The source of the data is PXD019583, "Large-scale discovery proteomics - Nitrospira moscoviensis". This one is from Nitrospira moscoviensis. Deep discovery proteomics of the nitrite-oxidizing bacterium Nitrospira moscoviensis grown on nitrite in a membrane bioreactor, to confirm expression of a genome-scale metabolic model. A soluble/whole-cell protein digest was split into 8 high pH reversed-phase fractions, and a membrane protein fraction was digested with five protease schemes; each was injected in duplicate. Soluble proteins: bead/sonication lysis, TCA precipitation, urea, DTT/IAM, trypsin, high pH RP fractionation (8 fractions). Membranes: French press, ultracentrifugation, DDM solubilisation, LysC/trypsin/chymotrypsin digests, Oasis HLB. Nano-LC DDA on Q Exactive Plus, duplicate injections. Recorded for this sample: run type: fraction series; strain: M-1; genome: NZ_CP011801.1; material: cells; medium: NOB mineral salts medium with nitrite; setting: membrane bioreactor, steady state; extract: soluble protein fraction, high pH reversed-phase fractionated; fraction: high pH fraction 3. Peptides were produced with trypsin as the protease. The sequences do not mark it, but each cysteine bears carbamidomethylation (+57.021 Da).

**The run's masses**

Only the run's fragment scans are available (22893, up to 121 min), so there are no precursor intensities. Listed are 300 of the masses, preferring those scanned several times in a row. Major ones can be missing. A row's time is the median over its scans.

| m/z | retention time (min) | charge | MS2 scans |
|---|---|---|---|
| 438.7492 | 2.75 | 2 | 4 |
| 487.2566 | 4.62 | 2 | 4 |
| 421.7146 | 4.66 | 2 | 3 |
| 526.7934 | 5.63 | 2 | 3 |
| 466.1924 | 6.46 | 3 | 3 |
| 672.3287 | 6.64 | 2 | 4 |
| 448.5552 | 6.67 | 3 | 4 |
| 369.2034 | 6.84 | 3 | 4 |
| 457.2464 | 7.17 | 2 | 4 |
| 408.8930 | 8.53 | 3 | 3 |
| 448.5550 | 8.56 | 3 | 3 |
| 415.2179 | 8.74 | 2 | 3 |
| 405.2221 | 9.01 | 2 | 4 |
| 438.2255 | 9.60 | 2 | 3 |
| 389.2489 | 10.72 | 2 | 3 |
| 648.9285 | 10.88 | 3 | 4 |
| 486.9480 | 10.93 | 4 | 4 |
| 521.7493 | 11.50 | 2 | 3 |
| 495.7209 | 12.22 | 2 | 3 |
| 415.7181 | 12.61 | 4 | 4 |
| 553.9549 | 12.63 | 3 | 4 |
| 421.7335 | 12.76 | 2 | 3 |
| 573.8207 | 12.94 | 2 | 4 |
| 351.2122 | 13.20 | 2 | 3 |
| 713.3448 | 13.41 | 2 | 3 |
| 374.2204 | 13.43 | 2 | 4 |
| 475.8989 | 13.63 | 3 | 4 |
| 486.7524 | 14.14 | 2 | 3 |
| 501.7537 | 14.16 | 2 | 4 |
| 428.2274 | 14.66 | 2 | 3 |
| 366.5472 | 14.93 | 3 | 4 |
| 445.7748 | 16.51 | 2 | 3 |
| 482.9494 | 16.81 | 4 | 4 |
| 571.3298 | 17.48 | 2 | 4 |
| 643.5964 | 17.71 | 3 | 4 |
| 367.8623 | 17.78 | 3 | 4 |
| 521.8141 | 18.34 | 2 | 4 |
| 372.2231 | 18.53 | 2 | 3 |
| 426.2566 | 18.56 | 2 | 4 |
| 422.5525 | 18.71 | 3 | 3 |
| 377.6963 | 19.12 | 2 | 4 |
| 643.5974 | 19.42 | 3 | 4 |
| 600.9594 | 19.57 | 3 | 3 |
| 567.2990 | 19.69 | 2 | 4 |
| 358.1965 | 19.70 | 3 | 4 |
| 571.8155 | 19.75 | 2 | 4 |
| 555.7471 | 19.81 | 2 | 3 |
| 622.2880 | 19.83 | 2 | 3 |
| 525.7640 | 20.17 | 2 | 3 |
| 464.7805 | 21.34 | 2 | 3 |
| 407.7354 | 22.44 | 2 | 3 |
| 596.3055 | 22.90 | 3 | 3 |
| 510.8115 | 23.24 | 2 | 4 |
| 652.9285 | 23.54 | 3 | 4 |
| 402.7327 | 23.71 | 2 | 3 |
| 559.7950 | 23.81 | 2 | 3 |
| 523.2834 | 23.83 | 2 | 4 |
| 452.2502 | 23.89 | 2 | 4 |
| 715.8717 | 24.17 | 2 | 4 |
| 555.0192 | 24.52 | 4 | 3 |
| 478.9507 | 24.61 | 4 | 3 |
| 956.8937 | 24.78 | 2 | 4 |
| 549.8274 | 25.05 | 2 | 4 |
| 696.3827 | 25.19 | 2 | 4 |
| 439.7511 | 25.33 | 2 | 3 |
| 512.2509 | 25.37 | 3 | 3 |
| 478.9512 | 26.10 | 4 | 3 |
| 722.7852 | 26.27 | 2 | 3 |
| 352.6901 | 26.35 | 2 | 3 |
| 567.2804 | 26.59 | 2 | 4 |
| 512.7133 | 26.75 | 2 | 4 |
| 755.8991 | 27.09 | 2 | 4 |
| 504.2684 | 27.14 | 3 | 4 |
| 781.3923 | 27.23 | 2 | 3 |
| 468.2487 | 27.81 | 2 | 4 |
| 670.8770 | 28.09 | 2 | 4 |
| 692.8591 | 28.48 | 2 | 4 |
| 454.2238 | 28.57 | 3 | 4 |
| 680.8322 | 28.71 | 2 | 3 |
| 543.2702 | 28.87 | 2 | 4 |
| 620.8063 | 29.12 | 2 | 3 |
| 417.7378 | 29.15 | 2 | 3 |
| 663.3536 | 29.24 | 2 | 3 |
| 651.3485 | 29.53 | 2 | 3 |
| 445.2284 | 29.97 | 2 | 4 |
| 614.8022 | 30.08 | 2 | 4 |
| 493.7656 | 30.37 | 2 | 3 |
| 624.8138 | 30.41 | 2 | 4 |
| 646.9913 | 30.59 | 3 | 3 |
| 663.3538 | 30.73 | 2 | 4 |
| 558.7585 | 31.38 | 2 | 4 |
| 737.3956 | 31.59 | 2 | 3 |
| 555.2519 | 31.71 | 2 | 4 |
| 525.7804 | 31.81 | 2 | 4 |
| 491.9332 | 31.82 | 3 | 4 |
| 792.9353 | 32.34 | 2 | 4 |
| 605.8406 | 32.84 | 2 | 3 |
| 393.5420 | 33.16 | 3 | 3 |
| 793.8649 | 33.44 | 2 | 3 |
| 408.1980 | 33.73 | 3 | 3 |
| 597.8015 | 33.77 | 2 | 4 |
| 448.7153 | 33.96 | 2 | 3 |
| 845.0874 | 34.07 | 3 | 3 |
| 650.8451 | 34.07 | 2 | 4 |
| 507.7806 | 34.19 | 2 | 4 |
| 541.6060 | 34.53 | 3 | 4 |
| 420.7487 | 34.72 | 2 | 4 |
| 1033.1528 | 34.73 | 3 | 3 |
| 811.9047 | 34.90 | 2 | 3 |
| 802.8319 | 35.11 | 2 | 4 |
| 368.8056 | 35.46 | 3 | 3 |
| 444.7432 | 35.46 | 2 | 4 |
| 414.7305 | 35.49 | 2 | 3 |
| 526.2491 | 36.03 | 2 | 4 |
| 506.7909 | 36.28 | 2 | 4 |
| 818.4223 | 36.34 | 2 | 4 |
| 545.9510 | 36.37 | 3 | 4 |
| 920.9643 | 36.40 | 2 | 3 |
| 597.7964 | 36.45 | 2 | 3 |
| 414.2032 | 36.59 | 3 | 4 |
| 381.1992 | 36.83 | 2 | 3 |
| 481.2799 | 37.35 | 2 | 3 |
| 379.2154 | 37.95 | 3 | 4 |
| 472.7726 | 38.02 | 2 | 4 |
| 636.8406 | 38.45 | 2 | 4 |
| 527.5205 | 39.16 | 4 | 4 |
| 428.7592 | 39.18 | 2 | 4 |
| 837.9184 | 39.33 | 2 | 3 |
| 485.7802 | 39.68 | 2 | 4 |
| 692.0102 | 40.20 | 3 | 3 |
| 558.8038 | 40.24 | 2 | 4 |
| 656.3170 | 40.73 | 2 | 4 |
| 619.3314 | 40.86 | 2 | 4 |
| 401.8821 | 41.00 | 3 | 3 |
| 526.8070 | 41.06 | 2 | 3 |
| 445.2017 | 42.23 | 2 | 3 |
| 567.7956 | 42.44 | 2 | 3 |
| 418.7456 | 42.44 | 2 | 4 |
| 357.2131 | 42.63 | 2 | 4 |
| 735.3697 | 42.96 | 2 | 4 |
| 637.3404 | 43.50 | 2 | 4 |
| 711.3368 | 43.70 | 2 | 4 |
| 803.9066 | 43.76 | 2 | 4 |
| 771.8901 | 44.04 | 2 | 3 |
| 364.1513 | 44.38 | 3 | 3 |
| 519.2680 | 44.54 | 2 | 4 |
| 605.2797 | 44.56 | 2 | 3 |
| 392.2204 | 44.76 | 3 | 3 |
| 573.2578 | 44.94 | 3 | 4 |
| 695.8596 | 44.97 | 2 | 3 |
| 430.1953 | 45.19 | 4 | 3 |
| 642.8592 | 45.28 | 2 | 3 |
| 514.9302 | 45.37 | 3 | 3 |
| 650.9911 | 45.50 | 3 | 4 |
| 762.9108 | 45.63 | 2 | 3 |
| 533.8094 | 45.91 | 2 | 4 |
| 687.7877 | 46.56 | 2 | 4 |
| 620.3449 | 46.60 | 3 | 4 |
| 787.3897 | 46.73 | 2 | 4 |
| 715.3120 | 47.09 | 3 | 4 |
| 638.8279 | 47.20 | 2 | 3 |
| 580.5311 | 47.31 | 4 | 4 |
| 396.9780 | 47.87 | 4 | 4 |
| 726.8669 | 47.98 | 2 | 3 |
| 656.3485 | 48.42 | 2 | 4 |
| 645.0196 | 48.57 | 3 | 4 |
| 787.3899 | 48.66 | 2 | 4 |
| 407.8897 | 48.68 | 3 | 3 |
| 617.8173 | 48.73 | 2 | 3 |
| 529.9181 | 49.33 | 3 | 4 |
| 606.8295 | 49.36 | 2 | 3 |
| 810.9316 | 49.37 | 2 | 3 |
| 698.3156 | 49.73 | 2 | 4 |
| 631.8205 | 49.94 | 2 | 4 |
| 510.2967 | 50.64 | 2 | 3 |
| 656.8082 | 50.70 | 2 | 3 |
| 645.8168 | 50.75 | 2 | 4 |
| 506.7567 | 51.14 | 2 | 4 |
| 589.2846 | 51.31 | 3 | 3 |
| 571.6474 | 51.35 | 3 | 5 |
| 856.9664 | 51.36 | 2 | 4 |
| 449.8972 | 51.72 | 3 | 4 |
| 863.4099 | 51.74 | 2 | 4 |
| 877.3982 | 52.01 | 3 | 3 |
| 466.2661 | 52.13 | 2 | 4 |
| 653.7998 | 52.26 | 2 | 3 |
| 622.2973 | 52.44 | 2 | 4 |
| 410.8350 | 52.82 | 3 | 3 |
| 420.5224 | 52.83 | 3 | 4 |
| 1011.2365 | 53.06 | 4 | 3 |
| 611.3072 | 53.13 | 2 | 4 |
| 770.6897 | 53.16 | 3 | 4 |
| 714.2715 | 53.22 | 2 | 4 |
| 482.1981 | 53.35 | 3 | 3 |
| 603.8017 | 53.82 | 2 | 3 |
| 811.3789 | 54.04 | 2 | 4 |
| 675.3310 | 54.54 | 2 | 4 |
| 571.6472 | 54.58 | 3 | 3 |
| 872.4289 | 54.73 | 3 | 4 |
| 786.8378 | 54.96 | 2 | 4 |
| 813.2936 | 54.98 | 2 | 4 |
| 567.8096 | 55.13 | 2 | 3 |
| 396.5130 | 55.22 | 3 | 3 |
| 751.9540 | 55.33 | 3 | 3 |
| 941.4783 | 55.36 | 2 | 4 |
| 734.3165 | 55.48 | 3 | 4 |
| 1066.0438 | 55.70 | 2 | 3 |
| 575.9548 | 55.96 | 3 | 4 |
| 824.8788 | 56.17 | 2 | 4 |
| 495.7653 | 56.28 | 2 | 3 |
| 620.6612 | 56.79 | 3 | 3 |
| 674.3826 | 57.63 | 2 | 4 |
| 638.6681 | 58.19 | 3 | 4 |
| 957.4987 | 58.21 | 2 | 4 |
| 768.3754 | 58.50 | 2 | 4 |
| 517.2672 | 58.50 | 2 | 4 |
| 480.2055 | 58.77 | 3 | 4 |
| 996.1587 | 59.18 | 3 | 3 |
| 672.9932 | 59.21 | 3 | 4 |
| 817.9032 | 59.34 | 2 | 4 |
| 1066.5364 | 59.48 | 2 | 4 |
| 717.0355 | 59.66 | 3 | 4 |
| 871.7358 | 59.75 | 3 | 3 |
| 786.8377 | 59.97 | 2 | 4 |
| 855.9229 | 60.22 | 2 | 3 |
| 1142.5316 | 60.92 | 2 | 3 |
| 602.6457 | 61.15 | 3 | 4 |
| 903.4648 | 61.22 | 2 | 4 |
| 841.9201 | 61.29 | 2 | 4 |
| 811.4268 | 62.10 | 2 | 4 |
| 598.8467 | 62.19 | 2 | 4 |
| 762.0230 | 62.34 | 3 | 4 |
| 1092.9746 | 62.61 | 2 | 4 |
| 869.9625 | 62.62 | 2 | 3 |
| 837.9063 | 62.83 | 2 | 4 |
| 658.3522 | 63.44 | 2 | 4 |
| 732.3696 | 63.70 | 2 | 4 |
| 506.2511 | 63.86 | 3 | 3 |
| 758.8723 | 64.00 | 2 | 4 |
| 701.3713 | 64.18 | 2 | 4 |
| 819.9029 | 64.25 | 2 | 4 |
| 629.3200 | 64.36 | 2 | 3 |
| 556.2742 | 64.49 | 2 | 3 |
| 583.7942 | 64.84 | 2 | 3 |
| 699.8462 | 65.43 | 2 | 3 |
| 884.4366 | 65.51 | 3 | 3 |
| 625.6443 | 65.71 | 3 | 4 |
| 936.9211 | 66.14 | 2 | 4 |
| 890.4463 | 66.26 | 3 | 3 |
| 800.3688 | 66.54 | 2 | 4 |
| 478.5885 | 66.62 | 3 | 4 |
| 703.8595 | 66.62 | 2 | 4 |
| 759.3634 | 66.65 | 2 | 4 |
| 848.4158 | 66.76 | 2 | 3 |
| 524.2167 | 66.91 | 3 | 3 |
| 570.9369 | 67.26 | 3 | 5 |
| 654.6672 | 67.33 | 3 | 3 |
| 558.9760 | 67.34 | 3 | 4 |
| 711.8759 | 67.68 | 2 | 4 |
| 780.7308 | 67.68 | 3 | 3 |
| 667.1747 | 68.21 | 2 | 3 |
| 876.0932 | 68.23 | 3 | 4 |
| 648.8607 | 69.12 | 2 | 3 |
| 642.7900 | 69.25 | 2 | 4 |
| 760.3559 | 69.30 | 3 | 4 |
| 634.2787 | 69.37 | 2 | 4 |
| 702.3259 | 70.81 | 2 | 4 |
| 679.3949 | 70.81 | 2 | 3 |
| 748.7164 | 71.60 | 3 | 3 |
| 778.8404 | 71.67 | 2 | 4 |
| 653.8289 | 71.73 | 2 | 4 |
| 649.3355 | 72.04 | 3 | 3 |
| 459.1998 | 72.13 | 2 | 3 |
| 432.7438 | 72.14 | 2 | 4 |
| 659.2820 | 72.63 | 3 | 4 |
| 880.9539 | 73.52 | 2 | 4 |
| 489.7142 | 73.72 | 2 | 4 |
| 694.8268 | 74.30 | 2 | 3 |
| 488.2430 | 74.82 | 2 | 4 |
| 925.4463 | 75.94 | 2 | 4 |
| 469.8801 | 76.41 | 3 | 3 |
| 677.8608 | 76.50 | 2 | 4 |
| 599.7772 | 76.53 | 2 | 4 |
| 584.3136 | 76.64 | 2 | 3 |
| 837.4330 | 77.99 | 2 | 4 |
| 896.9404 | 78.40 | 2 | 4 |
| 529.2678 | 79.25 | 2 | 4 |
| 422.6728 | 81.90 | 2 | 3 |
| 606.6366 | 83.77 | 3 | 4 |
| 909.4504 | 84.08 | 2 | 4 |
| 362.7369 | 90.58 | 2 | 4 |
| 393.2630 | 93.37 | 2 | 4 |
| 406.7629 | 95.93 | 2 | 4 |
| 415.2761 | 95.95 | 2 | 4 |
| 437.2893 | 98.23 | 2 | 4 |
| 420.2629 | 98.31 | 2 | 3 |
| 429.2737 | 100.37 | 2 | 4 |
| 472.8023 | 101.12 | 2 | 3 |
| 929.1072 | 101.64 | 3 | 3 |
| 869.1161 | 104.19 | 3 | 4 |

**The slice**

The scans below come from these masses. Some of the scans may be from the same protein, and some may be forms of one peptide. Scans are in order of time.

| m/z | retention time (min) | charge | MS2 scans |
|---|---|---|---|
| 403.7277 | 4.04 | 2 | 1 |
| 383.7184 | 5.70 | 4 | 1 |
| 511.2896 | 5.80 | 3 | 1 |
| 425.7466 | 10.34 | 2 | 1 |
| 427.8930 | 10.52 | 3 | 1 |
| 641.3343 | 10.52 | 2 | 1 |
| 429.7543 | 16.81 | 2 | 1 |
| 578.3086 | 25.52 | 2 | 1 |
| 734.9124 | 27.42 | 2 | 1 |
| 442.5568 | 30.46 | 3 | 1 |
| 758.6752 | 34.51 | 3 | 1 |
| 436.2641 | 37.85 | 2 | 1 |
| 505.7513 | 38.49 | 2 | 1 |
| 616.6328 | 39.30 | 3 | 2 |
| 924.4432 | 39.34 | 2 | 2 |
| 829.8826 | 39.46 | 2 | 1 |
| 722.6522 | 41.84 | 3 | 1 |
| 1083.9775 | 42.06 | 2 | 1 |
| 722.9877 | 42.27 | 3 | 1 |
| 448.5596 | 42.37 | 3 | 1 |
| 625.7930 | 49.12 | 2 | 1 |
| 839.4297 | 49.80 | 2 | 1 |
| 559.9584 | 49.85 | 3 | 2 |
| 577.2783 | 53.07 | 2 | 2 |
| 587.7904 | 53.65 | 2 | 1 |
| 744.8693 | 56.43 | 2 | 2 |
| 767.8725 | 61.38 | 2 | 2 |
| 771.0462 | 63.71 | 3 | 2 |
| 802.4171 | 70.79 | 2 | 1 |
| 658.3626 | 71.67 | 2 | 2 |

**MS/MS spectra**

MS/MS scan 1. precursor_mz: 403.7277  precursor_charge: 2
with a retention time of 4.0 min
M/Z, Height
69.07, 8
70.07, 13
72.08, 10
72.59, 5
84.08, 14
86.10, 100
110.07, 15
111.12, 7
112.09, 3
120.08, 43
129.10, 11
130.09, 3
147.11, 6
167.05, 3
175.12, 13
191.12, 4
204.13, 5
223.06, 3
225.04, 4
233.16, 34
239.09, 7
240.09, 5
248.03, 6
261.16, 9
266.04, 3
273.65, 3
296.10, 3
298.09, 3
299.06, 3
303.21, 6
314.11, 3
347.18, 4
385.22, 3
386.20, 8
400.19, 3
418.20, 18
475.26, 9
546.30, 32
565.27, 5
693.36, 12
Best hit: IFAGDRK, probability 0.98
From: YhdP central domain-containing protein (NITMOv2_3250, A0A0K2GFA7)
What each peak is: 147.11 -> y1, 303.21 -> y2, 475.26 -> y4, 546.30 -> y5, 273.65 -> y5^2, 693.36 -> y6, 347.18 -> y6^2, 261.16 -> b2, 129.10 -> y1-18, 130.09 -> y1-17, 233.16 -> a2, 400.19 -> int. AGDR, 84.08 -> imm K-17, 86.10 -> imm L/I, 112.09 -> imm R-17, 120.08 -> imm F

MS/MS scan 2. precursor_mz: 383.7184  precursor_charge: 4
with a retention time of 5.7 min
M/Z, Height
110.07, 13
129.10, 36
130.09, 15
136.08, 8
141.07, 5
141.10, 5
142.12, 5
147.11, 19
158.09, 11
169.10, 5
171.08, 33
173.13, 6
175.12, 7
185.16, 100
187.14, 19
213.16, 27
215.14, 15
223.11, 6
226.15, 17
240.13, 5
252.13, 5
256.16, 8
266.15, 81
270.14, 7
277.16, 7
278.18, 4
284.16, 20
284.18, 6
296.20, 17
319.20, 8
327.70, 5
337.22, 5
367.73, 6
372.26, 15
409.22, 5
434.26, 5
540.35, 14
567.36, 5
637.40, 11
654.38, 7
Best hit: NANTKPTAPPPAPKK, probability 0.90
From: Uncharacterized protein (NITMOv2_1068, A0A0K2G9G8)
What each peak is: 147.11 -> y1, 372.26 -> y3, 540.35 -> y5, 637.40 -> y6, 319.20 -> y6^2, 367.73 -> y7^2, 129.10 -> y1-18, 130.09 -> y1-17, 158.09 -> a2

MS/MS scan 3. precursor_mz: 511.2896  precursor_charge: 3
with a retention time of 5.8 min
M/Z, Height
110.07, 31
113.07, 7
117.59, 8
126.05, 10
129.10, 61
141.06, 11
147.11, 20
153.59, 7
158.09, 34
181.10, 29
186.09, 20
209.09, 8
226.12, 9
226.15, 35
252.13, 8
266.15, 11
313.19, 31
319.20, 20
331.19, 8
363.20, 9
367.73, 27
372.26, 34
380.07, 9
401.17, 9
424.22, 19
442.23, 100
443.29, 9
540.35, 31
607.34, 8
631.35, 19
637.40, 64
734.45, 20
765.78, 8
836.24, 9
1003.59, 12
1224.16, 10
Same neutral mass as scan 2, at another charge and at about the same time. Recurring here: that scan's y1, y3, y5, y6, y6^2 and y7^2.
Best hit: NANTKPTAPPPAPKK, probability 0.99
From: Uncharacterized protein (NITMOv2_1068, A0A0K2G9G8)
What each peak is: 147.11 -> y1, 372.26 -> y3, 443.29 -> y4, 540.35 -> y5, 637.40 -> y6, 319.20 -> y6^2, 734.45 -> y7, 367.73 -> y7^2, 1003.59 -> y10, 186.09 -> b2, 401.17 -> b4, 129.10 -> y1-18, 158.09 -> a2, 266.15 -> int. APP, 363.20 -> int. APPP

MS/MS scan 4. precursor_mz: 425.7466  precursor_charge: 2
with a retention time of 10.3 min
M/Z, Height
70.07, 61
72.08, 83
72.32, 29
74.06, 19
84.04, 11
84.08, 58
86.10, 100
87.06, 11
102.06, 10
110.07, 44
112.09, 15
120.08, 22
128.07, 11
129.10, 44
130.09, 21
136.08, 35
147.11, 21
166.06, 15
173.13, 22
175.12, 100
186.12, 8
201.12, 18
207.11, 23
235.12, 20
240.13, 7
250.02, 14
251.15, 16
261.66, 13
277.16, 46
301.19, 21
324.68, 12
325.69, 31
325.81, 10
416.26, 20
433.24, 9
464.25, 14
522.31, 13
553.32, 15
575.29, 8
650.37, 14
Best hit: ISPHLQR, probability 0.90
From: Biosynthetic peptidoglycan transglycosylase (mtgA, A0A0K2GK69)
What each peak is: 175.12 -> y1, 416.26 -> y3, 553.32 -> y4, 277.16 -> y4^2, 650.37 -> y5, 325.69 -> y5^2, 201.12 -> b2, 173.13 -> a2, 235.12 -> int. PH, 251.15 -> int. HL, 70.07 -> imm P, 84.04 -> imm Q-17, 86.10 -> imm L/I, 110.07 -> imm H, 112.09 -> imm R-17

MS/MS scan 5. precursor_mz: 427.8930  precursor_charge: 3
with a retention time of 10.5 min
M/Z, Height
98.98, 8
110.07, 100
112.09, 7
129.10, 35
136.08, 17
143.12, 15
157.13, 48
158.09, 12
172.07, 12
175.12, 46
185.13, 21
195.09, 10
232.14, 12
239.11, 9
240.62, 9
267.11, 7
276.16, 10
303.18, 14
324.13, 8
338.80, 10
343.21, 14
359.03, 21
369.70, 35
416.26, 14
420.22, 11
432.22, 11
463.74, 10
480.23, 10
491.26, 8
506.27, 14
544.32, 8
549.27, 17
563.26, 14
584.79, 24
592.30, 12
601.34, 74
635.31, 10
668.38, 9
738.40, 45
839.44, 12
Best hit: IAGNSTHGQLAGR, probability 0.99
From: YhdP central domain-containing protein (NITMOv2_3250, A0A0K2GFA7)
What each peak is: 175.12 -> y1, 232.14 -> y2, 303.18 -> y3, 416.26 -> y4, 544.32 -> y5, 601.34 -> y6, 738.40 -> y7, 369.70 -> y7^2, 839.44 -> y8, 420.22 -> y8^2, 463.74 -> y9^2, 549.27 -> y11^2, 584.79 -> y12^2, 185.13 -> b2, 158.09 -> y1-17, 157.13 -> a2, 172.07 -> int. GN, 195.09 -> int. HG, 239.11 -> int. TH, 110.07 -> imm H, 112.09 -> imm R-17
Probable second peptide in the scan: HEGPPKEYPAR [z=3] - 267.11 -> b2, 324.13 -> b3, 343.21 -> y3, 506.27 -> y4, 635.31 -> y5

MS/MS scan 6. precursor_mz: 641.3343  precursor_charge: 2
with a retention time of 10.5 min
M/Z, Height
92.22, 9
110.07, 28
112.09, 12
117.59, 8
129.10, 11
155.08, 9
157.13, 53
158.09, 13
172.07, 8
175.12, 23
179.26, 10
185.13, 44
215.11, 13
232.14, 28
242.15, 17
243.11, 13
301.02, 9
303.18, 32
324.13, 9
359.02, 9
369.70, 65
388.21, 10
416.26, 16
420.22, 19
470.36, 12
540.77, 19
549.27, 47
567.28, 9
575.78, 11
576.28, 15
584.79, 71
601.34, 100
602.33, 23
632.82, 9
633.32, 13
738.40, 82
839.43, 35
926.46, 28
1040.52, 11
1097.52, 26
The same neutral mass as scan 5, in a different charge state and at about the same time. Shared peaks include that scan's y4, y6, y7, y7^2, y8, y8^2, y11^2 and y12^2.
Best hit: IAGNSTHGQLAGR, probability 0.99
From: YhdP central domain-containing protein (NITMOv2_3250, A0A0K2GFA7)
What each peak is: 175.12 -> y1, 232.14 -> y2, 303.18 -> y3, 416.26 -> y4, 601.34 -> y6, 738.40 -> y7, 369.70 -> y7^2, 839.43 -> y8, 420.22 -> y8^2, 1040.52 -> y10, 549.27 -> y11^2, 584.79 -> y12^2, 185.13 -> b2, 242.15 -> b3, 158.09 -> y1-17, 215.11 -> y2-17, 540.77 -> y11-17^2, 575.78 -> y12-18^2, 576.28 -> y12-17^2, 157.13 -> a2, 632.82 -> prec-17^2, 172.07 -> int. GN, 243.11 -> int. AGN, 110.07 -> imm H, 112.09 -> imm R-17, 633.32 -> prec-17^2 iso1

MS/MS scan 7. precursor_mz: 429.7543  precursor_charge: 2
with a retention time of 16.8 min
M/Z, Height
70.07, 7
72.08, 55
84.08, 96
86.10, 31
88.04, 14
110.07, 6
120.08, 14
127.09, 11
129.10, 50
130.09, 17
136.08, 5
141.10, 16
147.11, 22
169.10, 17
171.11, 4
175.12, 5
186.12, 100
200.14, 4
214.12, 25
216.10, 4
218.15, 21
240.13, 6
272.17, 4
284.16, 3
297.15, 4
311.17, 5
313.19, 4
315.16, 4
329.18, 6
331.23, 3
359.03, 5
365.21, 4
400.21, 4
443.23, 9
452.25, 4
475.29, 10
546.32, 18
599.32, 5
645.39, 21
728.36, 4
Best hit: NVVAGSLAK, probability 0.99
From: Phosphoribosylaminoimidazole-succinocarboxamide synthase (purC, A0A0K2G9W0)
What each peak is: 147.11 -> y1, 218.15 -> y2, 331.23 -> y3, 475.29 -> y5, 546.32 -> y6, 645.39 -> y7, 214.12 -> b2, 313.19 -> b3, 129.10 -> y1-18, 130.09 -> y1-17, 200.14 -> y2-18, 186.12 -> a2, 171.11 -> int. VA, 216.10 -> int. AGS, 315.16 -> int. VAGS, 329.18 -> int. AGSL, 72.08 -> imm V, 84.08 -> imm K-17, 86.10 -> imm L/I
Probable second peptide in the scan: KEFSFAK [z=2] - 365.21 -> y3, 452.25 -> y4, 599.32 -> y5, 728.36 -> y6

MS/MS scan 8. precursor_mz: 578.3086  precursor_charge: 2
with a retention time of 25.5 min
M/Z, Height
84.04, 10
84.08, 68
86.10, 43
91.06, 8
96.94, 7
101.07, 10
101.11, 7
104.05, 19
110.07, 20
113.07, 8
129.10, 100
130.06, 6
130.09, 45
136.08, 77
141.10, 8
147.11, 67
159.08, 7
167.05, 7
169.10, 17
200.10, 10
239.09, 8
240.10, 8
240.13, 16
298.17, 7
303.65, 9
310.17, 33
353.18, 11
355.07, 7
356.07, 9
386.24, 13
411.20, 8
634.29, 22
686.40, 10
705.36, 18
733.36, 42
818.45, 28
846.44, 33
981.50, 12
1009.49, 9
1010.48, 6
Best hit: GREQYVLYK, probability 0.99
From: Pup deamidase/depupylase (dop, A0A0K2GGI6)
What each peak is: 147.11 -> y1, 310.17 -> y2, 634.29 -> b5, 733.36 -> b6, 846.44 -> b7, 1009.49 -> b8, 129.10 -> y1-18, 130.09 -> y1-17, 705.36 -> a6, 818.45 -> a7, 84.04 -> imm E-18, 84.08 -> imm K-17, 86.10 -> imm L/I, 101.07 -> imm Q, 101.11 -> imm K, 136.08 -> imm Y

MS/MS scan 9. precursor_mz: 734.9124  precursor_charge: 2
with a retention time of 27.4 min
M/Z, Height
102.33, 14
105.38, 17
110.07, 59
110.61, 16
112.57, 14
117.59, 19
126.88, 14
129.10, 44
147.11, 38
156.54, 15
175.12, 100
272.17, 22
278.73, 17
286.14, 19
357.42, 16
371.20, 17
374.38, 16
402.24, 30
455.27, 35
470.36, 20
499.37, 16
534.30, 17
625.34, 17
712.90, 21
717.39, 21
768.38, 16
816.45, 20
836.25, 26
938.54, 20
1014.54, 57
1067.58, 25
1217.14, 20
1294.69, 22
Best hit: LAGGRPTTAIEVQR, probability 0.90
From: Pup deamidase/depupylase (dop, A0A0K2GGI6)
What each peak is: 175.12 -> y1, 402.24 -> y3, 816.45 -> y7, 1014.54 -> y9, 455.27 -> b5, 938.54 -> b10, 1067.58 -> b11, 534.30 -> b11^2, 1294.69 -> b13

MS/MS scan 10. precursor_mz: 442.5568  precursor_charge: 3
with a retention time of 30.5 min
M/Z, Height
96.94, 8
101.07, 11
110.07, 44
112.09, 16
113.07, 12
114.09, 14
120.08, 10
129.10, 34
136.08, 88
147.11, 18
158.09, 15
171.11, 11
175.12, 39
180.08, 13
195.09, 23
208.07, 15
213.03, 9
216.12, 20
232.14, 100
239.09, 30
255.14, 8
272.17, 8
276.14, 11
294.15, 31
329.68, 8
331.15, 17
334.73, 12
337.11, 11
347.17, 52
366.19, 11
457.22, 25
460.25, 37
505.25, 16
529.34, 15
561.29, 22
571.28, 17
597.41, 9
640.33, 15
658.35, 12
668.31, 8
Best hit: NPHGVYPTLN[Deamidated]GR, probability 0.99
From: YhdP central domain-containing protein (NITMOv2_3250, A0A0K2GFA7)
What each peak is: 175.12 -> y1, 232.14 -> y2, 347.17 -> y3, 460.25 -> y4, 561.29 -> y5, 658.35 -> y6, 329.68 -> y6^2, 505.25 -> b5, 668.31 -> b6, 158.09 -> y1-17, 640.33 -> y6-18, 331.15 -> b3-18, 294.15 -> int. HGV, 457.22 -> int. HGVY, 110.07 -> imm H, 112.09 -> imm R-17, 136.08 -> imm Y

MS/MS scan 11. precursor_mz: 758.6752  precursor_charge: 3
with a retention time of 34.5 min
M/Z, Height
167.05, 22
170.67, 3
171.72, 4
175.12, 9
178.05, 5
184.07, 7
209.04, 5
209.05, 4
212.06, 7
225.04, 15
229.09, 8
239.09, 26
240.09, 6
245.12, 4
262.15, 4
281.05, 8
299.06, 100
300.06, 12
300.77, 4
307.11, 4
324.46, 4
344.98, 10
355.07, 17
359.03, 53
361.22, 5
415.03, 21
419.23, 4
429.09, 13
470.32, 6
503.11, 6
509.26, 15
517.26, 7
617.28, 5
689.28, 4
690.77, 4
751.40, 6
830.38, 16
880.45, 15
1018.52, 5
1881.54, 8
Best hit: NNSDGKGNSYGYHENYLVSR, probability 0.90
From: Pup deamidase/depupylase (dop, A0A0K2GGI6)
What each peak is: 175.12 -> y1, 262.15 -> y2, 361.22 -> y3, 751.40 -> y6, 880.45 -> y7, 509.26 -> y8^2, 229.09 -> b2, 245.12 -> y2-17, 212.06 -> b2-17, 689.28 -> b13-17^2

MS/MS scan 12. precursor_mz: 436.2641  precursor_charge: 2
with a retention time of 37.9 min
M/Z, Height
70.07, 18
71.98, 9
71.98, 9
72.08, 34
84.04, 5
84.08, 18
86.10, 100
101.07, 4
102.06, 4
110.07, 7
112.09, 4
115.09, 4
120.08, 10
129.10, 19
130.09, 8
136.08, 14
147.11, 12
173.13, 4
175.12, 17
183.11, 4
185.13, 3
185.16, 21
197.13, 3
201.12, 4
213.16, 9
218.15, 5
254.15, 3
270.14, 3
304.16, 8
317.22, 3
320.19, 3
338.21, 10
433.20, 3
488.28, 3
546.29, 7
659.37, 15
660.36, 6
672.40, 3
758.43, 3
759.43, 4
Best hit: LVILEER, probability 0.99
From: HTH luxR-type domain-containing protein (NITMOv2_1813, A0A0K2GBB2)
What each peak is: 175.12 -> y1, 304.16 -> y2, 433.20 -> y3, 546.29 -> y4, 659.37 -> y5, 758.43 -> y6, 213.16 -> b2, 185.16 -> a2, 72.08 -> imm V, 84.04 -> imm E-18, 86.10 -> imm L/I, 102.06 -> imm E, 112.09 -> imm R-17

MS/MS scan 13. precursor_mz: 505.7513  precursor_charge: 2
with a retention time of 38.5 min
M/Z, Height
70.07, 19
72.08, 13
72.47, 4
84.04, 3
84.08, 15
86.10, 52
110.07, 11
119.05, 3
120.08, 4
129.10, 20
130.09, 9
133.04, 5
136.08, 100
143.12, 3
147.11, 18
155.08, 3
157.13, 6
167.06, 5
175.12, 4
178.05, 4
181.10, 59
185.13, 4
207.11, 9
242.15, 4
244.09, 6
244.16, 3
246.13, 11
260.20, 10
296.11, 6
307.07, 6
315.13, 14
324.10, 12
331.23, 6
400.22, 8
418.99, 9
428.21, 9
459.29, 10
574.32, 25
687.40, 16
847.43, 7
Best hit: YCIN[Deamidated]GAALK, probability 0.99
From: peptide-methionine (R)-S-oxide reductase (msrB, A0A0K2GDQ0)
What each peak is: 147.11 -> y1, 260.20 -> y2, 331.23 -> y3, 459.29 -> y5, 574.32 -> y6, 687.40 -> y7, 847.43 -> y8, 324.10 -> b2, 129.10 -> y1-18, 130.09 -> y1-17, 296.11 -> a2, 157.13 -> int. AL-28, 185.13 -> int. AL, 244.09 -> int. N[Deamidated]GA, 315.13 -> int. N[Deamidated]GAA, 84.08 -> imm K-17, 86.10 -> imm L/I, 133.04 -> imm C(cam), 136.08 -> imm Y

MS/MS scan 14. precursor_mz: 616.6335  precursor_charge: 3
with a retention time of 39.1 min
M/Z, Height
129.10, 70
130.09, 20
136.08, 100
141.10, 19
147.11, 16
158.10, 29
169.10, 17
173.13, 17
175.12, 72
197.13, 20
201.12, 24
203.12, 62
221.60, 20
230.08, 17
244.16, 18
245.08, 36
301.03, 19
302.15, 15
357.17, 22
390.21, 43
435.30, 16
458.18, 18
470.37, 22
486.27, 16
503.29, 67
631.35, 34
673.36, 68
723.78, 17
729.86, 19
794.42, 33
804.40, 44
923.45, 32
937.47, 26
Best hit: VGAENQTGPAEYQISQR, probability 0.90
From: Pup deamidase/depupylase (dop, A0A0K2GGI6)
What each peak is: 175.12 -> y1, 390.21 -> y3, 503.29 -> y4, 631.35 -> y5, 794.42 -> y6, 923.45 -> y7, 357.17 -> b4, 129.10 -> a2, 141.10 -> int. PA-28, 169.10 -> int. PA, 173.13 -> int. IS-28, 201.12 -> int. IS, 136.08 -> imm Y

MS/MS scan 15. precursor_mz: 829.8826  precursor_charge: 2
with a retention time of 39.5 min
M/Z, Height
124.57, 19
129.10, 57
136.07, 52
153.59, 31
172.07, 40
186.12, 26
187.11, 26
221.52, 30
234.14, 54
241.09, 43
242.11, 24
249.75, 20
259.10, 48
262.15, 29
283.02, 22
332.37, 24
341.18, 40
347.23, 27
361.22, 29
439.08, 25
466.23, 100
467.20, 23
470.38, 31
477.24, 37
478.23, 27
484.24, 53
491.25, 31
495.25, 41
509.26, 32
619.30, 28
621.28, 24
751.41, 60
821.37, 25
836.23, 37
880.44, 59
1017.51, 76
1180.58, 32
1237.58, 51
Compared with scan 11, this peptide measures about 615.25 Da lighter. Shared peaks include that scan's y2, y3, y6, y7 and y8^2.
Best hit: GNSYGYHENYLVSR, probability 0.90
From: Pup deamidase/depupylase (dop, A0A0K2GGI6)
What each peak is: 262.15 -> y2, 361.22 -> y3, 751.41 -> y6, 880.44 -> y7, 1017.51 -> y8, 509.26 -> y8^2, 1180.58 -> y9, 1237.58 -> y10, 619.30 -> y10^2, 172.07 -> b2, 259.10 -> b3, 241.09 -> b3-18, 821.37 -> prec-17^2, 187.11 -> int. VS, 136.07 -> imm Y

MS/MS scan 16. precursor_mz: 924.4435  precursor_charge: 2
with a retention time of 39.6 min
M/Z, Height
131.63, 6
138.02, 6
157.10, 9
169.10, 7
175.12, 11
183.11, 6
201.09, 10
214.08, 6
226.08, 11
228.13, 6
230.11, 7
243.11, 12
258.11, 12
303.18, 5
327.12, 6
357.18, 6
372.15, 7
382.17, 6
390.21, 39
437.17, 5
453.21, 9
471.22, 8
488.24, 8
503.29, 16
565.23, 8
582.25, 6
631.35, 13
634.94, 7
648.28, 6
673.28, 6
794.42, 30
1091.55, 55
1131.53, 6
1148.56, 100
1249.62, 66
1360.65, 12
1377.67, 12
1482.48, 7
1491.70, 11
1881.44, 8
Same neutral mass as scan 14, in a different charge state and at about the same time. The peaks in common include that scan's b4, y1, y3, y4, y5 and y6.
Best hit: VGAENQTGPAEYQISQR, probability 0.99
From: Pup deamidase/depupylase (dop, A0A0K2GGI6)
What each peak is: 175.12 -> y1, 303.18 -> y2, 390.21 -> y3, 503.29 -> y4, 631.35 -> y5, 794.42 -> y6, 1091.55 -> y9, 1148.56 -> y10, 1249.62 -> y11, 1377.67 -> y12, 1491.70 -> y13, 157.10 -> b2, 228.13 -> b3, 357.18 -> b4, 471.22 -> b5, 1131.53 -> y10-17, 1360.65 -> y12-17, 453.21 -> b5-18, 582.25 -> b6-17, 169.10 -> int. PA, 201.09 -> int. AE, 230.11 -> int. QT, 243.11 -> int. NQ, 258.11 -> int. GAE, 372.15 -> int. ENQ

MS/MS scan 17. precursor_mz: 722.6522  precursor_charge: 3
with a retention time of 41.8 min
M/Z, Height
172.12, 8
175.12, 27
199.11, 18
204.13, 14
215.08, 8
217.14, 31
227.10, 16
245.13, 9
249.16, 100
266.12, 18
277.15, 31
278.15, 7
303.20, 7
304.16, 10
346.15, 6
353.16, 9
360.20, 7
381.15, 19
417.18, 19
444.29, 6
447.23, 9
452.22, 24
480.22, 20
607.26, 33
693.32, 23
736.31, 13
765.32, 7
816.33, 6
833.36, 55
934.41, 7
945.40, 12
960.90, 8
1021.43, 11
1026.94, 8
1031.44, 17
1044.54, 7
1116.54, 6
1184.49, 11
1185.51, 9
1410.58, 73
Best hit: LYVDGAHPEYSTPECSNAR, probability 0.99
From: Pup deamidase/depupylase (dop, A0A0K2GGI6)
What each peak is: 175.12 -> y1, 360.20 -> y3, 447.23 -> y4, 607.26 -> y5, 736.31 -> y6, 833.36 -> y7, 417.18 -> y7^2, 934.41 -> y8, 1021.43 -> y9, 1184.49 -> y10, 1410.58 -> y12, 945.40 -> y17^2, 1026.94 -> y18^2, 277.15 -> b2, 960.90 -> b17^2, 816.33 -> y7-17, 765.32 -> y13-18^2, 249.16 -> a2, 199.11 -> int. TP, 227.10 -> int. PE, 266.12 -> int. GAH, 381.15 -> int. DGAH

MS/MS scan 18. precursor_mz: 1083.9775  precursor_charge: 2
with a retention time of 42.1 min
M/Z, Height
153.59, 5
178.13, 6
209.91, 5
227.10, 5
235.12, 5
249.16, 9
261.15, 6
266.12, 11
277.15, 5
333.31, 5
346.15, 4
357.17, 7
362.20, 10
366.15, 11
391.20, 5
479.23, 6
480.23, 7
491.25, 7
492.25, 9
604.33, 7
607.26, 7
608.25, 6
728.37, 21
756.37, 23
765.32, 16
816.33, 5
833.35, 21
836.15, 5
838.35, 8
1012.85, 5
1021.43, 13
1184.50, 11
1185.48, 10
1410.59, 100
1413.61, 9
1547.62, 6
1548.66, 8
Best hit: LYVDGAHPEYSTPECSNAR with an M+1 precursor, probability 0.90
From: Pup deamidase/depupylase (dop, A0A0K2GGI6)
What each peak is: 607.26 -> y5, 833.35 -> y7, 1021.43 -> y9, 1184.50 -> y10, 1410.59 -> y12, 1547.62 -> y13, 838.35 -> y15^2, 277.15 -> b2, 491.25 -> b4, 756.37 -> b7, 816.33 -> y7-17, 765.32 -> y13-18^2, 249.16 -> a2, 227.10 -> int. PE, 235.12 -> int. HP, 266.12 -> int. GAH

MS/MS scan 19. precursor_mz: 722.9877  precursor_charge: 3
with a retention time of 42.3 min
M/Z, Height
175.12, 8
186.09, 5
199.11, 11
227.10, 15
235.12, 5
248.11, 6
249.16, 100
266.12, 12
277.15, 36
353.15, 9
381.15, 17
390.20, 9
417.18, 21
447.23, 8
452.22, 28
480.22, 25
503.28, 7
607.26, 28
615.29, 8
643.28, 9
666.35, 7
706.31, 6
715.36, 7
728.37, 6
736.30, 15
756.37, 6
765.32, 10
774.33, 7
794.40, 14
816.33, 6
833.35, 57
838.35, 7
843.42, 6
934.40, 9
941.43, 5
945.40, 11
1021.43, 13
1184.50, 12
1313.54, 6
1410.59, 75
Best hit: LYVDGAHPEYSTPECSNAR with an M+1 precursor, probability 0.99
From: Pup deamidase/depupylase (dop, A0A0K2GGI6)
What each peak is: 175.12 -> y1, 447.23 -> y4, 607.26 -> y5, 736.30 -> y6, 833.35 -> y7, 417.18 -> y7^2, 934.40 -> y8, 1021.43 -> y9, 1184.50 -> y10, 1313.54 -> y11, 1410.59 -> y12, 774.33 -> y13^2, 838.35 -> y15^2, 945.40 -> y17^2, 277.15 -> b2, 756.37 -> b7, 816.33 -> y7-17, 765.32 -> y13-18^2, 249.16 -> a2, 728.37 -> a7, 186.09 -> int. NA, 199.11 -> int. TP, 227.10 -> int. PE, 235.12 -> int. HP, 266.12 -> int. GAH, 381.15 -> int. DGAH

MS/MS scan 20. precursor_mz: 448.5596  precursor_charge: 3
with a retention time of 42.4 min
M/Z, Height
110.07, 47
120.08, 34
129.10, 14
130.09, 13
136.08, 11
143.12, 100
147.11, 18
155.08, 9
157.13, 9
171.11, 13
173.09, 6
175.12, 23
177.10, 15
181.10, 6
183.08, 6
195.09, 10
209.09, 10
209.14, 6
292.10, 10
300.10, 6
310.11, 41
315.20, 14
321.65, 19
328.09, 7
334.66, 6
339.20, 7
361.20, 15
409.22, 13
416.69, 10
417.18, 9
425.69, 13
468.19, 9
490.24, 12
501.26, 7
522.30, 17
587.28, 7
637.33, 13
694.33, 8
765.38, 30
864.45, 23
Best hit: GLDGHVQDLYAR, probability 0.99
From: YhdP central domain-containing protein (NITMOv2_3250, A0A0K2GFA7)
What each peak is: 175.12 -> y1, 522.30 -> y4, 637.33 -> y5, 765.38 -> y6, 864.45 -> y7, 501.26 -> y8^2, 587.28 -> y10^2, 171.11 -> b2, 143.12 -> a2, 195.09 -> int. GH, 310.11 -> int. DGH, 110.07 -> imm H, 136.08 -> imm Y

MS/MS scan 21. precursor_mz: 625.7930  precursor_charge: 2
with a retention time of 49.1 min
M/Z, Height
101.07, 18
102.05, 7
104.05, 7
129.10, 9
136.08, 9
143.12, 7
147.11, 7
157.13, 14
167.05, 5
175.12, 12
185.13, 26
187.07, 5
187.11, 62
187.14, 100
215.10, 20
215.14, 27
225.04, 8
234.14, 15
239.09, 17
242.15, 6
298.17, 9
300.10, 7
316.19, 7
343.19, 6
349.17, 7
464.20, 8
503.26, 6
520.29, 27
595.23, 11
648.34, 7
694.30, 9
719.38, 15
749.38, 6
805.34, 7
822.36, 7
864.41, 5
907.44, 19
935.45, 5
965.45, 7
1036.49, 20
Best hit: DVEGMAQPTFR, probability 0.99
From: YhdP central domain-containing protein (NITMOv2_3250, A0A0K2GFA7)
What each peak is: 175.12 -> y1, 520.29 -> y4, 648.34 -> y5, 719.38 -> y6, 907.44 -> y8, 1036.49 -> y9, 215.10 -> b2, 503.26 -> y4-17, 187.11 -> a2, 101.07 -> imm Q, 102.05 -> imm E, 104.05 -> imm M
Probable second peptide in the scan: TITLQVMDDSK [z=2] - 147.11 -> y1, 215.14 -> b2, 234.14 -> y2, 316.19 -> b3, 349.17 -> y3, 464.20 -> y4, 595.23 -> y5, 694.30 -> y6, 822.36 -> y7, 935.45 -> y8

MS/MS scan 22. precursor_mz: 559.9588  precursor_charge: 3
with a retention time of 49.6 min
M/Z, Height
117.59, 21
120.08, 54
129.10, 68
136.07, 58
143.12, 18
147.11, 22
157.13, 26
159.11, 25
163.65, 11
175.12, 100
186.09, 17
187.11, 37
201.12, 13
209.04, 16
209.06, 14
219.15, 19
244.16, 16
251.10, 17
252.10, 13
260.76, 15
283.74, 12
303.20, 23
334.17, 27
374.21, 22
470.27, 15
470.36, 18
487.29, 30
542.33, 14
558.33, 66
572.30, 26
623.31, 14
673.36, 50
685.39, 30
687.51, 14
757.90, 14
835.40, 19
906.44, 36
Best hit: GQVHLDQGAVDALAQR, probability 0.99
From: Glutamate 5-kinase (proB, A0A0K2G8X7)
What each peak is: 175.12 -> y1, 374.21 -> y3, 487.29 -> y4, 558.33 -> y5, 673.36 -> y6, 572.30 -> y11^2, 186.09 -> b2, 835.40 -> b8, 906.44 -> b9, 470.27 -> y4-17

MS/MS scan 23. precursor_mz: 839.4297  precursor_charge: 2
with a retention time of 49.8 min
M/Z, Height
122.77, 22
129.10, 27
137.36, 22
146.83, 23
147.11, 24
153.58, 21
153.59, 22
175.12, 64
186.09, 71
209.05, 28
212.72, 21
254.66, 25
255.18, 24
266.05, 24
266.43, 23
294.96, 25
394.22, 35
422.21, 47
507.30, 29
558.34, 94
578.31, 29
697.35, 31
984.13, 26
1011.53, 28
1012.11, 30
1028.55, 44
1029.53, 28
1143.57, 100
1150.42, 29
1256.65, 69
The same neutral mass as scan 22, in a different charge state and at about the same time. Shared peaks include scan 22's b2, y1 and y5.
Best hit: GQVHLDQGAVDALAQR, probability 0.90
From: Glutamate 5-kinase (proB, A0A0K2G8X7)
What each peak is: 175.12 -> y1, 558.34 -> y5, 1028.55 -> y10, 1143.57 -> y11, 1256.65 -> y12, 697.35 -> y13^2, 186.09 -> b2, 422.21 -> b4, 1011.53 -> y10-17, 394.22 -> a4

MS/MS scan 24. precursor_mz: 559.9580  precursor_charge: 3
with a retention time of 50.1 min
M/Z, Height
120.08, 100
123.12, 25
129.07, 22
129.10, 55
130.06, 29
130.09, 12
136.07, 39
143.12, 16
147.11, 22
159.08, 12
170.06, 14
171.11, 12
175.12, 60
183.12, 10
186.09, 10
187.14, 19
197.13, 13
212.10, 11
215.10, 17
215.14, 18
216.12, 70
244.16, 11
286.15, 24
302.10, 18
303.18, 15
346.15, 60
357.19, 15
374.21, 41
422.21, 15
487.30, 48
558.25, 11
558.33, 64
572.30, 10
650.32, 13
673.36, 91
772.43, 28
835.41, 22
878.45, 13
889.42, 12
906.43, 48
The same precursor as scan 22 and at about the same time. Shared peaks include that scan's b2, b8, b9, y1, y3, y4, y5 and y6.
Best hit: GQVHLDQGAVDALAQR, probability 0.99
From: Glutamate 5-kinase (proB, A0A0K2G8X7)
What each peak is: 175.12 -> y1, 303.18 -> y2, 374.21 -> y3, 487.30 -> y4, 558.33 -> y5, 673.36 -> y6, 772.43 -> y7, 186.09 -> b2, 422.21 -> b4, 650.32 -> b6, 835.41 -> b8, 906.43 -> b9, 286.15 -> y2-17, 357.19 -> y3-17, 889.42 -> b9-17, 878.45 -> a9, 129.07 -> int. GA, 143.12 -> int. AV-28, 171.11 -> int. AV, 215.10 -> int. VD

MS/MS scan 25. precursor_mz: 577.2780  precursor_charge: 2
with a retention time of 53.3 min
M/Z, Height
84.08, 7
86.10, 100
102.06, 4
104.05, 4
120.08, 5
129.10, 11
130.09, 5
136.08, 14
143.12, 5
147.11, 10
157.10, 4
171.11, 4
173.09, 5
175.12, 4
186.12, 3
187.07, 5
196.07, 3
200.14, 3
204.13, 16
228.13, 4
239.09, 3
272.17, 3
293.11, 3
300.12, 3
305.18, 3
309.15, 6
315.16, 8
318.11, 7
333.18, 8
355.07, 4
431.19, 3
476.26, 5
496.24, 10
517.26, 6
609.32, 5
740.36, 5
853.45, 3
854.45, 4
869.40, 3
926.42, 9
Best hit: GGIGEMLYEGK, probability 0.99
From: Phosphoribosylaminoimidazole-succinocarboxamide synthase (purC, A0A0K2G9W0)
What each peak is: 147.11 -> y1, 204.13 -> y2, 333.18 -> y3, 496.24 -> y4, 609.32 -> y5, 740.36 -> y6, 869.40 -> y7, 926.42 -> y8, 228.13 -> b3, 129.10 -> y1-18, 130.09 -> y1-17, 186.12 -> y2-18, 315.16 -> y3-18, 200.14 -> a3, 143.12 -> int. GI-28, 171.11 -> int. GI, 187.07 -> int. GE, 293.11 -> int. YE, 318.11 -> int. GEM, 431.19 -> int. IGEM, 84.08 -> imm K-17, 86.10 -> imm L/I, 102.06 -> imm E, 104.05 -> imm M, 136.08 -> imm Y

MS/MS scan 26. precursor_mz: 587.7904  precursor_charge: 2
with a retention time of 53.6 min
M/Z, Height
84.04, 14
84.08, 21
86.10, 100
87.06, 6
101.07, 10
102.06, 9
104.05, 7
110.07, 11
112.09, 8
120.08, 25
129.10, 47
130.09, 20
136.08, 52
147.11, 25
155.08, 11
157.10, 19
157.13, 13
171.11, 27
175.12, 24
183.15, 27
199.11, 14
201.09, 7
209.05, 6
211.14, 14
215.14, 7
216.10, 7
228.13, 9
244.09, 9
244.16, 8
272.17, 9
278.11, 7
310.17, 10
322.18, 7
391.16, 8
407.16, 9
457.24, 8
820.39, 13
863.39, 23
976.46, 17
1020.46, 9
Best hit: TPLYNEFYK, probability 0.99
From: HTH luxR-type domain-containing protein (NITMOv2_1813, A0A0K2GBB2)
What each peak is: 147.11 -> y1, 310.17 -> y2, 457.24 -> y3, 863.39 -> y6, 976.46 -> y7, 199.11 -> b2, 129.10 -> y1-18, 130.09 -> y1-17, 171.11 -> a2, 183.15 -> int. PL-28, 211.14 -> int. PL, 216.10 -> int. NE-28, 244.09 -> int. NE, 278.11 -> int. YN, 391.16 -> int. NEF, 407.16 -> int. YNE, 84.04 -> imm E-18, 84.08 -> imm K-17, 86.10 -> imm L/I, 87.06 -> imm N, 102.06 -> imm E, 120.08 -> imm F, 136.08 -> imm Y

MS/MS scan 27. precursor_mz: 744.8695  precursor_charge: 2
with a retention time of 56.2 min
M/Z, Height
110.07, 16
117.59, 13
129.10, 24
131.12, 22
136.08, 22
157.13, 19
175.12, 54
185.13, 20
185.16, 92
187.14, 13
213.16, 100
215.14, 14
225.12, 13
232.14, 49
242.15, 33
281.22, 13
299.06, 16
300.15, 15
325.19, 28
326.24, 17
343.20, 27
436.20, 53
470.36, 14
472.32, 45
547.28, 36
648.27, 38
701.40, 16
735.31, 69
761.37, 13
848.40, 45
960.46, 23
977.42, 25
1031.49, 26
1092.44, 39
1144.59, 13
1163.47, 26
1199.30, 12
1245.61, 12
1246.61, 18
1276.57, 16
Best hit: LVLADEISPDTCR, probability 0.99
From: Phosphoribosylaminoimidazole-succinocarboxamide synthase (purC, A0A0K2G9W0)
What each peak is: 175.12 -> y1, 436.20 -> y3, 648.27 -> y5, 735.31 -> y6, 848.40 -> y7, 977.42 -> y8, 1276.57 -> y11, 213.16 -> b2, 326.24 -> b3, 185.16 -> a2, 157.13 -> int. LA-28, 185.13 -> int. LA, 300.15 -> int. LAD

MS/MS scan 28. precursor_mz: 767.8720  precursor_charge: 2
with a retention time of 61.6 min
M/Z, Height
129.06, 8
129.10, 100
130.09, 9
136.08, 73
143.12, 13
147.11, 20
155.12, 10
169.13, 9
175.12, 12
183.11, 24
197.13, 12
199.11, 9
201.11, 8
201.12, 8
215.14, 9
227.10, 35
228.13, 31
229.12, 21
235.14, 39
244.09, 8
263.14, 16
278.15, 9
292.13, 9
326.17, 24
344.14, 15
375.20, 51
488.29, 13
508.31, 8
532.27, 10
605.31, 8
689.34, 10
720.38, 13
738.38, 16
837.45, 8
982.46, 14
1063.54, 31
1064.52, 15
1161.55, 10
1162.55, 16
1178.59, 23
Best hit: GAVEDPEVSYLPMK, probability 0.99
From: YhdP central domain-containing protein (NITMOv2_3250, A0A0K2GFA7)
What each peak is: 147.11 -> y1, 278.15 -> y2, 375.20 -> y3, 488.29 -> y4, 738.38 -> y6, 837.45 -> y7, 1063.54 -> y9, 532.27 -> y9^2, 129.06 -> b2, 228.13 -> b3, 129.10 -> y1-18, 130.09 -> y1-17, 1161.55 -> y10-17, 199.11 -> int. PE-28, 201.12 -> int. VE-28, 227.10 -> int. PE, 229.12 -> int. VE, 326.17 -> int. PEV, 344.14 -> int. VED, 689.34 -> int. PEVSYL, 136.08 -> imm Y

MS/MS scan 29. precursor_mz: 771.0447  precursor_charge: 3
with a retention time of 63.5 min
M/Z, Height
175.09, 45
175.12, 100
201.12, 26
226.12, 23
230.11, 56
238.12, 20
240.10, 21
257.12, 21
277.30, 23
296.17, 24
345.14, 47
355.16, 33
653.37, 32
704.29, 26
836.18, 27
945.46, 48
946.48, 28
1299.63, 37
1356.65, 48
Best hit: TQDIQQQLGPQEYEEVIHR, probability 0.90
From: Glutamate 5-kinase (proB, A0A0K2G8X7)
What each peak is: 175.12 -> y1, 653.37 -> y5, 1299.63 -> y10, 1356.65 -> y11, 230.11 -> b2, 345.14 -> b3, 226.12 -> int. PQ, 257.12 -> int. QQ, 355.16 -> int. PQE

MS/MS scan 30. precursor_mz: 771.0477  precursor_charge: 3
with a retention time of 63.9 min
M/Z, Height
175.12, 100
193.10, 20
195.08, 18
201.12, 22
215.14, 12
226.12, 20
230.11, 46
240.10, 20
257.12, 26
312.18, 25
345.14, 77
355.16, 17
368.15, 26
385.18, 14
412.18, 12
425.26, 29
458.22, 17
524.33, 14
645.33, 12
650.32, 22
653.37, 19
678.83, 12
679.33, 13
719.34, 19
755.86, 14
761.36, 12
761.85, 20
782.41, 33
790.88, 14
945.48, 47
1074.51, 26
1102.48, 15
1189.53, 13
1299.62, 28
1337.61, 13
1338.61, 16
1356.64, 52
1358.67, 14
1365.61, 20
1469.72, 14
Same precursor as scan 29 and at about the same time. Recurring here: scan 29's b2, b3, y1, y5, y10 and y11.
Best hit: TQDIQQQLGPQEYEEVIHR, probability 0.99
From: Glutamate 5-kinase (proB, A0A0K2G8X7)
What each peak is: 175.12 -> y1, 312.18 -> y2, 425.26 -> y3, 524.33 -> y4, 653.37 -> y5, 782.41 -> y6, 945.48 -> y7, 1074.51 -> y8, 1299.62 -> y10, 650.32 -> y10^2, 1356.64 -> y11, 678.83 -> y11^2, 1469.72 -> y12, 230.11 -> b2, 345.14 -> b3, 458.22 -> b4, 790.88 -> y13-17^2, 226.12 -> int. PQ, 257.12 -> int. QQ, 355.16 -> int. PQE, 385.18 -> int. QQQ, 412.18 -> int. GPQE, 679.33 -> y11^2 iso1

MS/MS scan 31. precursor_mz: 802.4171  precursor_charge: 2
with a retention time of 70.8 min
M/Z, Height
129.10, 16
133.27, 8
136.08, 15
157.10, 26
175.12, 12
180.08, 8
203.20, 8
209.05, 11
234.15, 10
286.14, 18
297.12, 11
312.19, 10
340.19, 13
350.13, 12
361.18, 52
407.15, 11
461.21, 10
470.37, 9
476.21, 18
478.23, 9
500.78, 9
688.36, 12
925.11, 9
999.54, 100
Best hit: VGEYGVPTLIVN[Deamidated]GER, probability 0.99
From: Glutamate 5-kinase (proB, A0A0K2G8X7)
What each peak is: 175.12 -> y1, 361.18 -> y3, 476.21 -> y4, 688.36 -> y6, 999.54 -> y9, 157.10 -> b2, 286.14 -> b3, 129.10 -> a2, 312.19 -> int. PTL, 350.13 -> int. GEY, 407.15 -> int. GEYG, 136.08 -> imm Y

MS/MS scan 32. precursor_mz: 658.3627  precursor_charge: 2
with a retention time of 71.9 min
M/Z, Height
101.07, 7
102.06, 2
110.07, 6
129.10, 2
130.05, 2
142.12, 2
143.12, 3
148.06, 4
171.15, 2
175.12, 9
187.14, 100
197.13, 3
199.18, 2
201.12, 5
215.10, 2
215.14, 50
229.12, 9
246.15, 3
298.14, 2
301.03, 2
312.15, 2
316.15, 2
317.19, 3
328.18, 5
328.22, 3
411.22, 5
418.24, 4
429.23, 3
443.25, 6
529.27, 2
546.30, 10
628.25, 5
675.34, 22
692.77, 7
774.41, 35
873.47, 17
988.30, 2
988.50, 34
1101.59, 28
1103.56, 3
Best hit: TIIDVVEQTAAR, probability 0.99
From: Imidazole glycerol phosphate synthase subunit HisF (hisF, A0A0K2G8I8)
What each peak is: 175.12 -> y1, 246.15 -> y2, 317.19 -> y3, 418.24 -> y4, 546.30 -> y5, 675.34 -> y6, 774.41 -> y7, 873.47 -> y8, 988.50 -> y9, 1101.59 -> y10, 215.14 -> b2, 328.22 -> b3, 443.25 -> b4, 529.27 -> y5-17, 197.13 -> b2-18, 187.14 -> a2, 201.12 -> int. ID-28, 229.12 -> int. ID, 328.18 -> int. IDV, 101.07 -> imm Q, 102.06 -> imm E

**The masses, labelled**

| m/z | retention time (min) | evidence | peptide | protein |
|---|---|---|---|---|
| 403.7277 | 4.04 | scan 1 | IFAGDRK | YhdP central domain-containing protein (A0A0K2GFA7) |
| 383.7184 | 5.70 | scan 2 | NANTKPTAPPPAPKK | Uncharacterized protein (A0A0K2G9G8) |
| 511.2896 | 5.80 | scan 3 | NANTKPTAPPPAPKK | Uncharacterized protein (A0A0K2G9G8) |
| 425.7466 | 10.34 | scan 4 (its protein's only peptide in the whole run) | ISPHLQR | mtgA (rests on one peptide) |
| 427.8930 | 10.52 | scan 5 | IAGNSTHGQLAGR | YhdP central domain-containing protein (A0A0K2GFA7) |
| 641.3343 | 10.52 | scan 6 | IAGNSTHGQLAGR | YhdP central domain-containing protein (A0A0K2GFA7) |
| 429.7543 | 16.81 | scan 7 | NVVAGSLAK | purC |
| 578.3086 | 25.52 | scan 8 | GREQYVLYK | dop |
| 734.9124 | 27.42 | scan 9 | LAGGRPTTAIEVQR | dop |
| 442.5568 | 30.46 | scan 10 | NPHGVYPTLN[Deamidated]GR | YhdP central domain-containing protein (A0A0K2GFA7) |
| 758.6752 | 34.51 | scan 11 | NNSDGKGNSYGYHENYLVSR | dop |
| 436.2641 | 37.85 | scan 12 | LVILEER | HTH luxR-type domain-containing protein (A0A0K2GBB2) |
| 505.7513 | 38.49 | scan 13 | YCIN[Deamidated]GAALK | msrB |
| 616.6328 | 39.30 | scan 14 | VGAENQTGPAEYQISQR | dop |
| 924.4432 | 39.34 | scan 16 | VGAENQTGPAEYQISQR | dop |
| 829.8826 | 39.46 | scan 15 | GNSYGYHENYLVSR | dop |
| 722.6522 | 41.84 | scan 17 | LYVDGAHPEYSTPECSNAR | dop |
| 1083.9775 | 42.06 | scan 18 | LYVDGAHPEYSTPECSNAR with an M+1 precursor | dop |
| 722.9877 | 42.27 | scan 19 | LYVDGAHPEYSTPECSNAR with an M+1 precursor | dop |
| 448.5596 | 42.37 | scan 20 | GLDGHVQDLYAR | YhdP central domain-containing protein (A0A0K2GFA7) |
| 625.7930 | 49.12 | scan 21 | DVEGMAQPTFR | YhdP central domain-containing protein (A0A0K2GFA7) |
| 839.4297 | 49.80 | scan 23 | GQVHLDQGAVDALAQR | proB |
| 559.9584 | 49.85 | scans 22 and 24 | GQVHLDQGAVDALAQR | proB |
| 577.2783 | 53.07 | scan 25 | GGIGEMLYEGK | purC |
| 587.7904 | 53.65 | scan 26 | TPLYNEFYK | HTH luxR-type domain-containing protein (A0A0K2GBB2) |
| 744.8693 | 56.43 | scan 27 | LVLADEISPDTCR | purC |
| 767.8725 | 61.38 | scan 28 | GAVEDPEVSYLPMK | YhdP central domain-containing protein (A0A0K2GFA7) |
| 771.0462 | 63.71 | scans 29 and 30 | TQDIQQQLGPQEYEEVIHR | proB |
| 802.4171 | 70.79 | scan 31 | VGEYGVPTLIVN[Deamidated]GER | proB |
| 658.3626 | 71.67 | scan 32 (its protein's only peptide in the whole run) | TIIDVVEQTAAR | hisF (rests on one peptide) |

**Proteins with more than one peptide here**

- Scans 1, 5, 6, 10, 20, 21 and 28: 6 peptides of YhdP central domain-containing protein (NITMOv2_3250, A0A0K2GFA7). These scans cover residues 473-483, 734-745, 853-865, 919-930, 1040-1046 and 1057-1070 of its 1119 residues.
- Scans 7, 25 and 27: 3 peptides of Phosphoribosylaminoimidazole-succinocarboxamide synthase (purC, A0A0K2G9W0). These scans cover residues 2-12, 96-104 and 188-200 of its 235 residues.
- Scans 8, 9, 11, 14, 15, 16, 17, 18 and 19: 6 peptides of Pup deamidase/depupylase (dop, A0A0K2GGI6). These scans cover residues 94-112, 137-165, 192-208 and 304-317 of its 500 residues.
- Scans 12 and 26: 2 peptides of HTH luxR-type domain-containing protein (NITMOv2_1813, A0A0K2GBB2). These scans cover residues 114-122 and 283-289 of its 365 residues.
- Scans 22, 23, 24, 29, 30 and 31: 3 peptides of Glutamate 5-kinase (proB, A0A0K2G8X7). These scans cover residues 229-243, 282-297 and 349-367 of its 373 residues.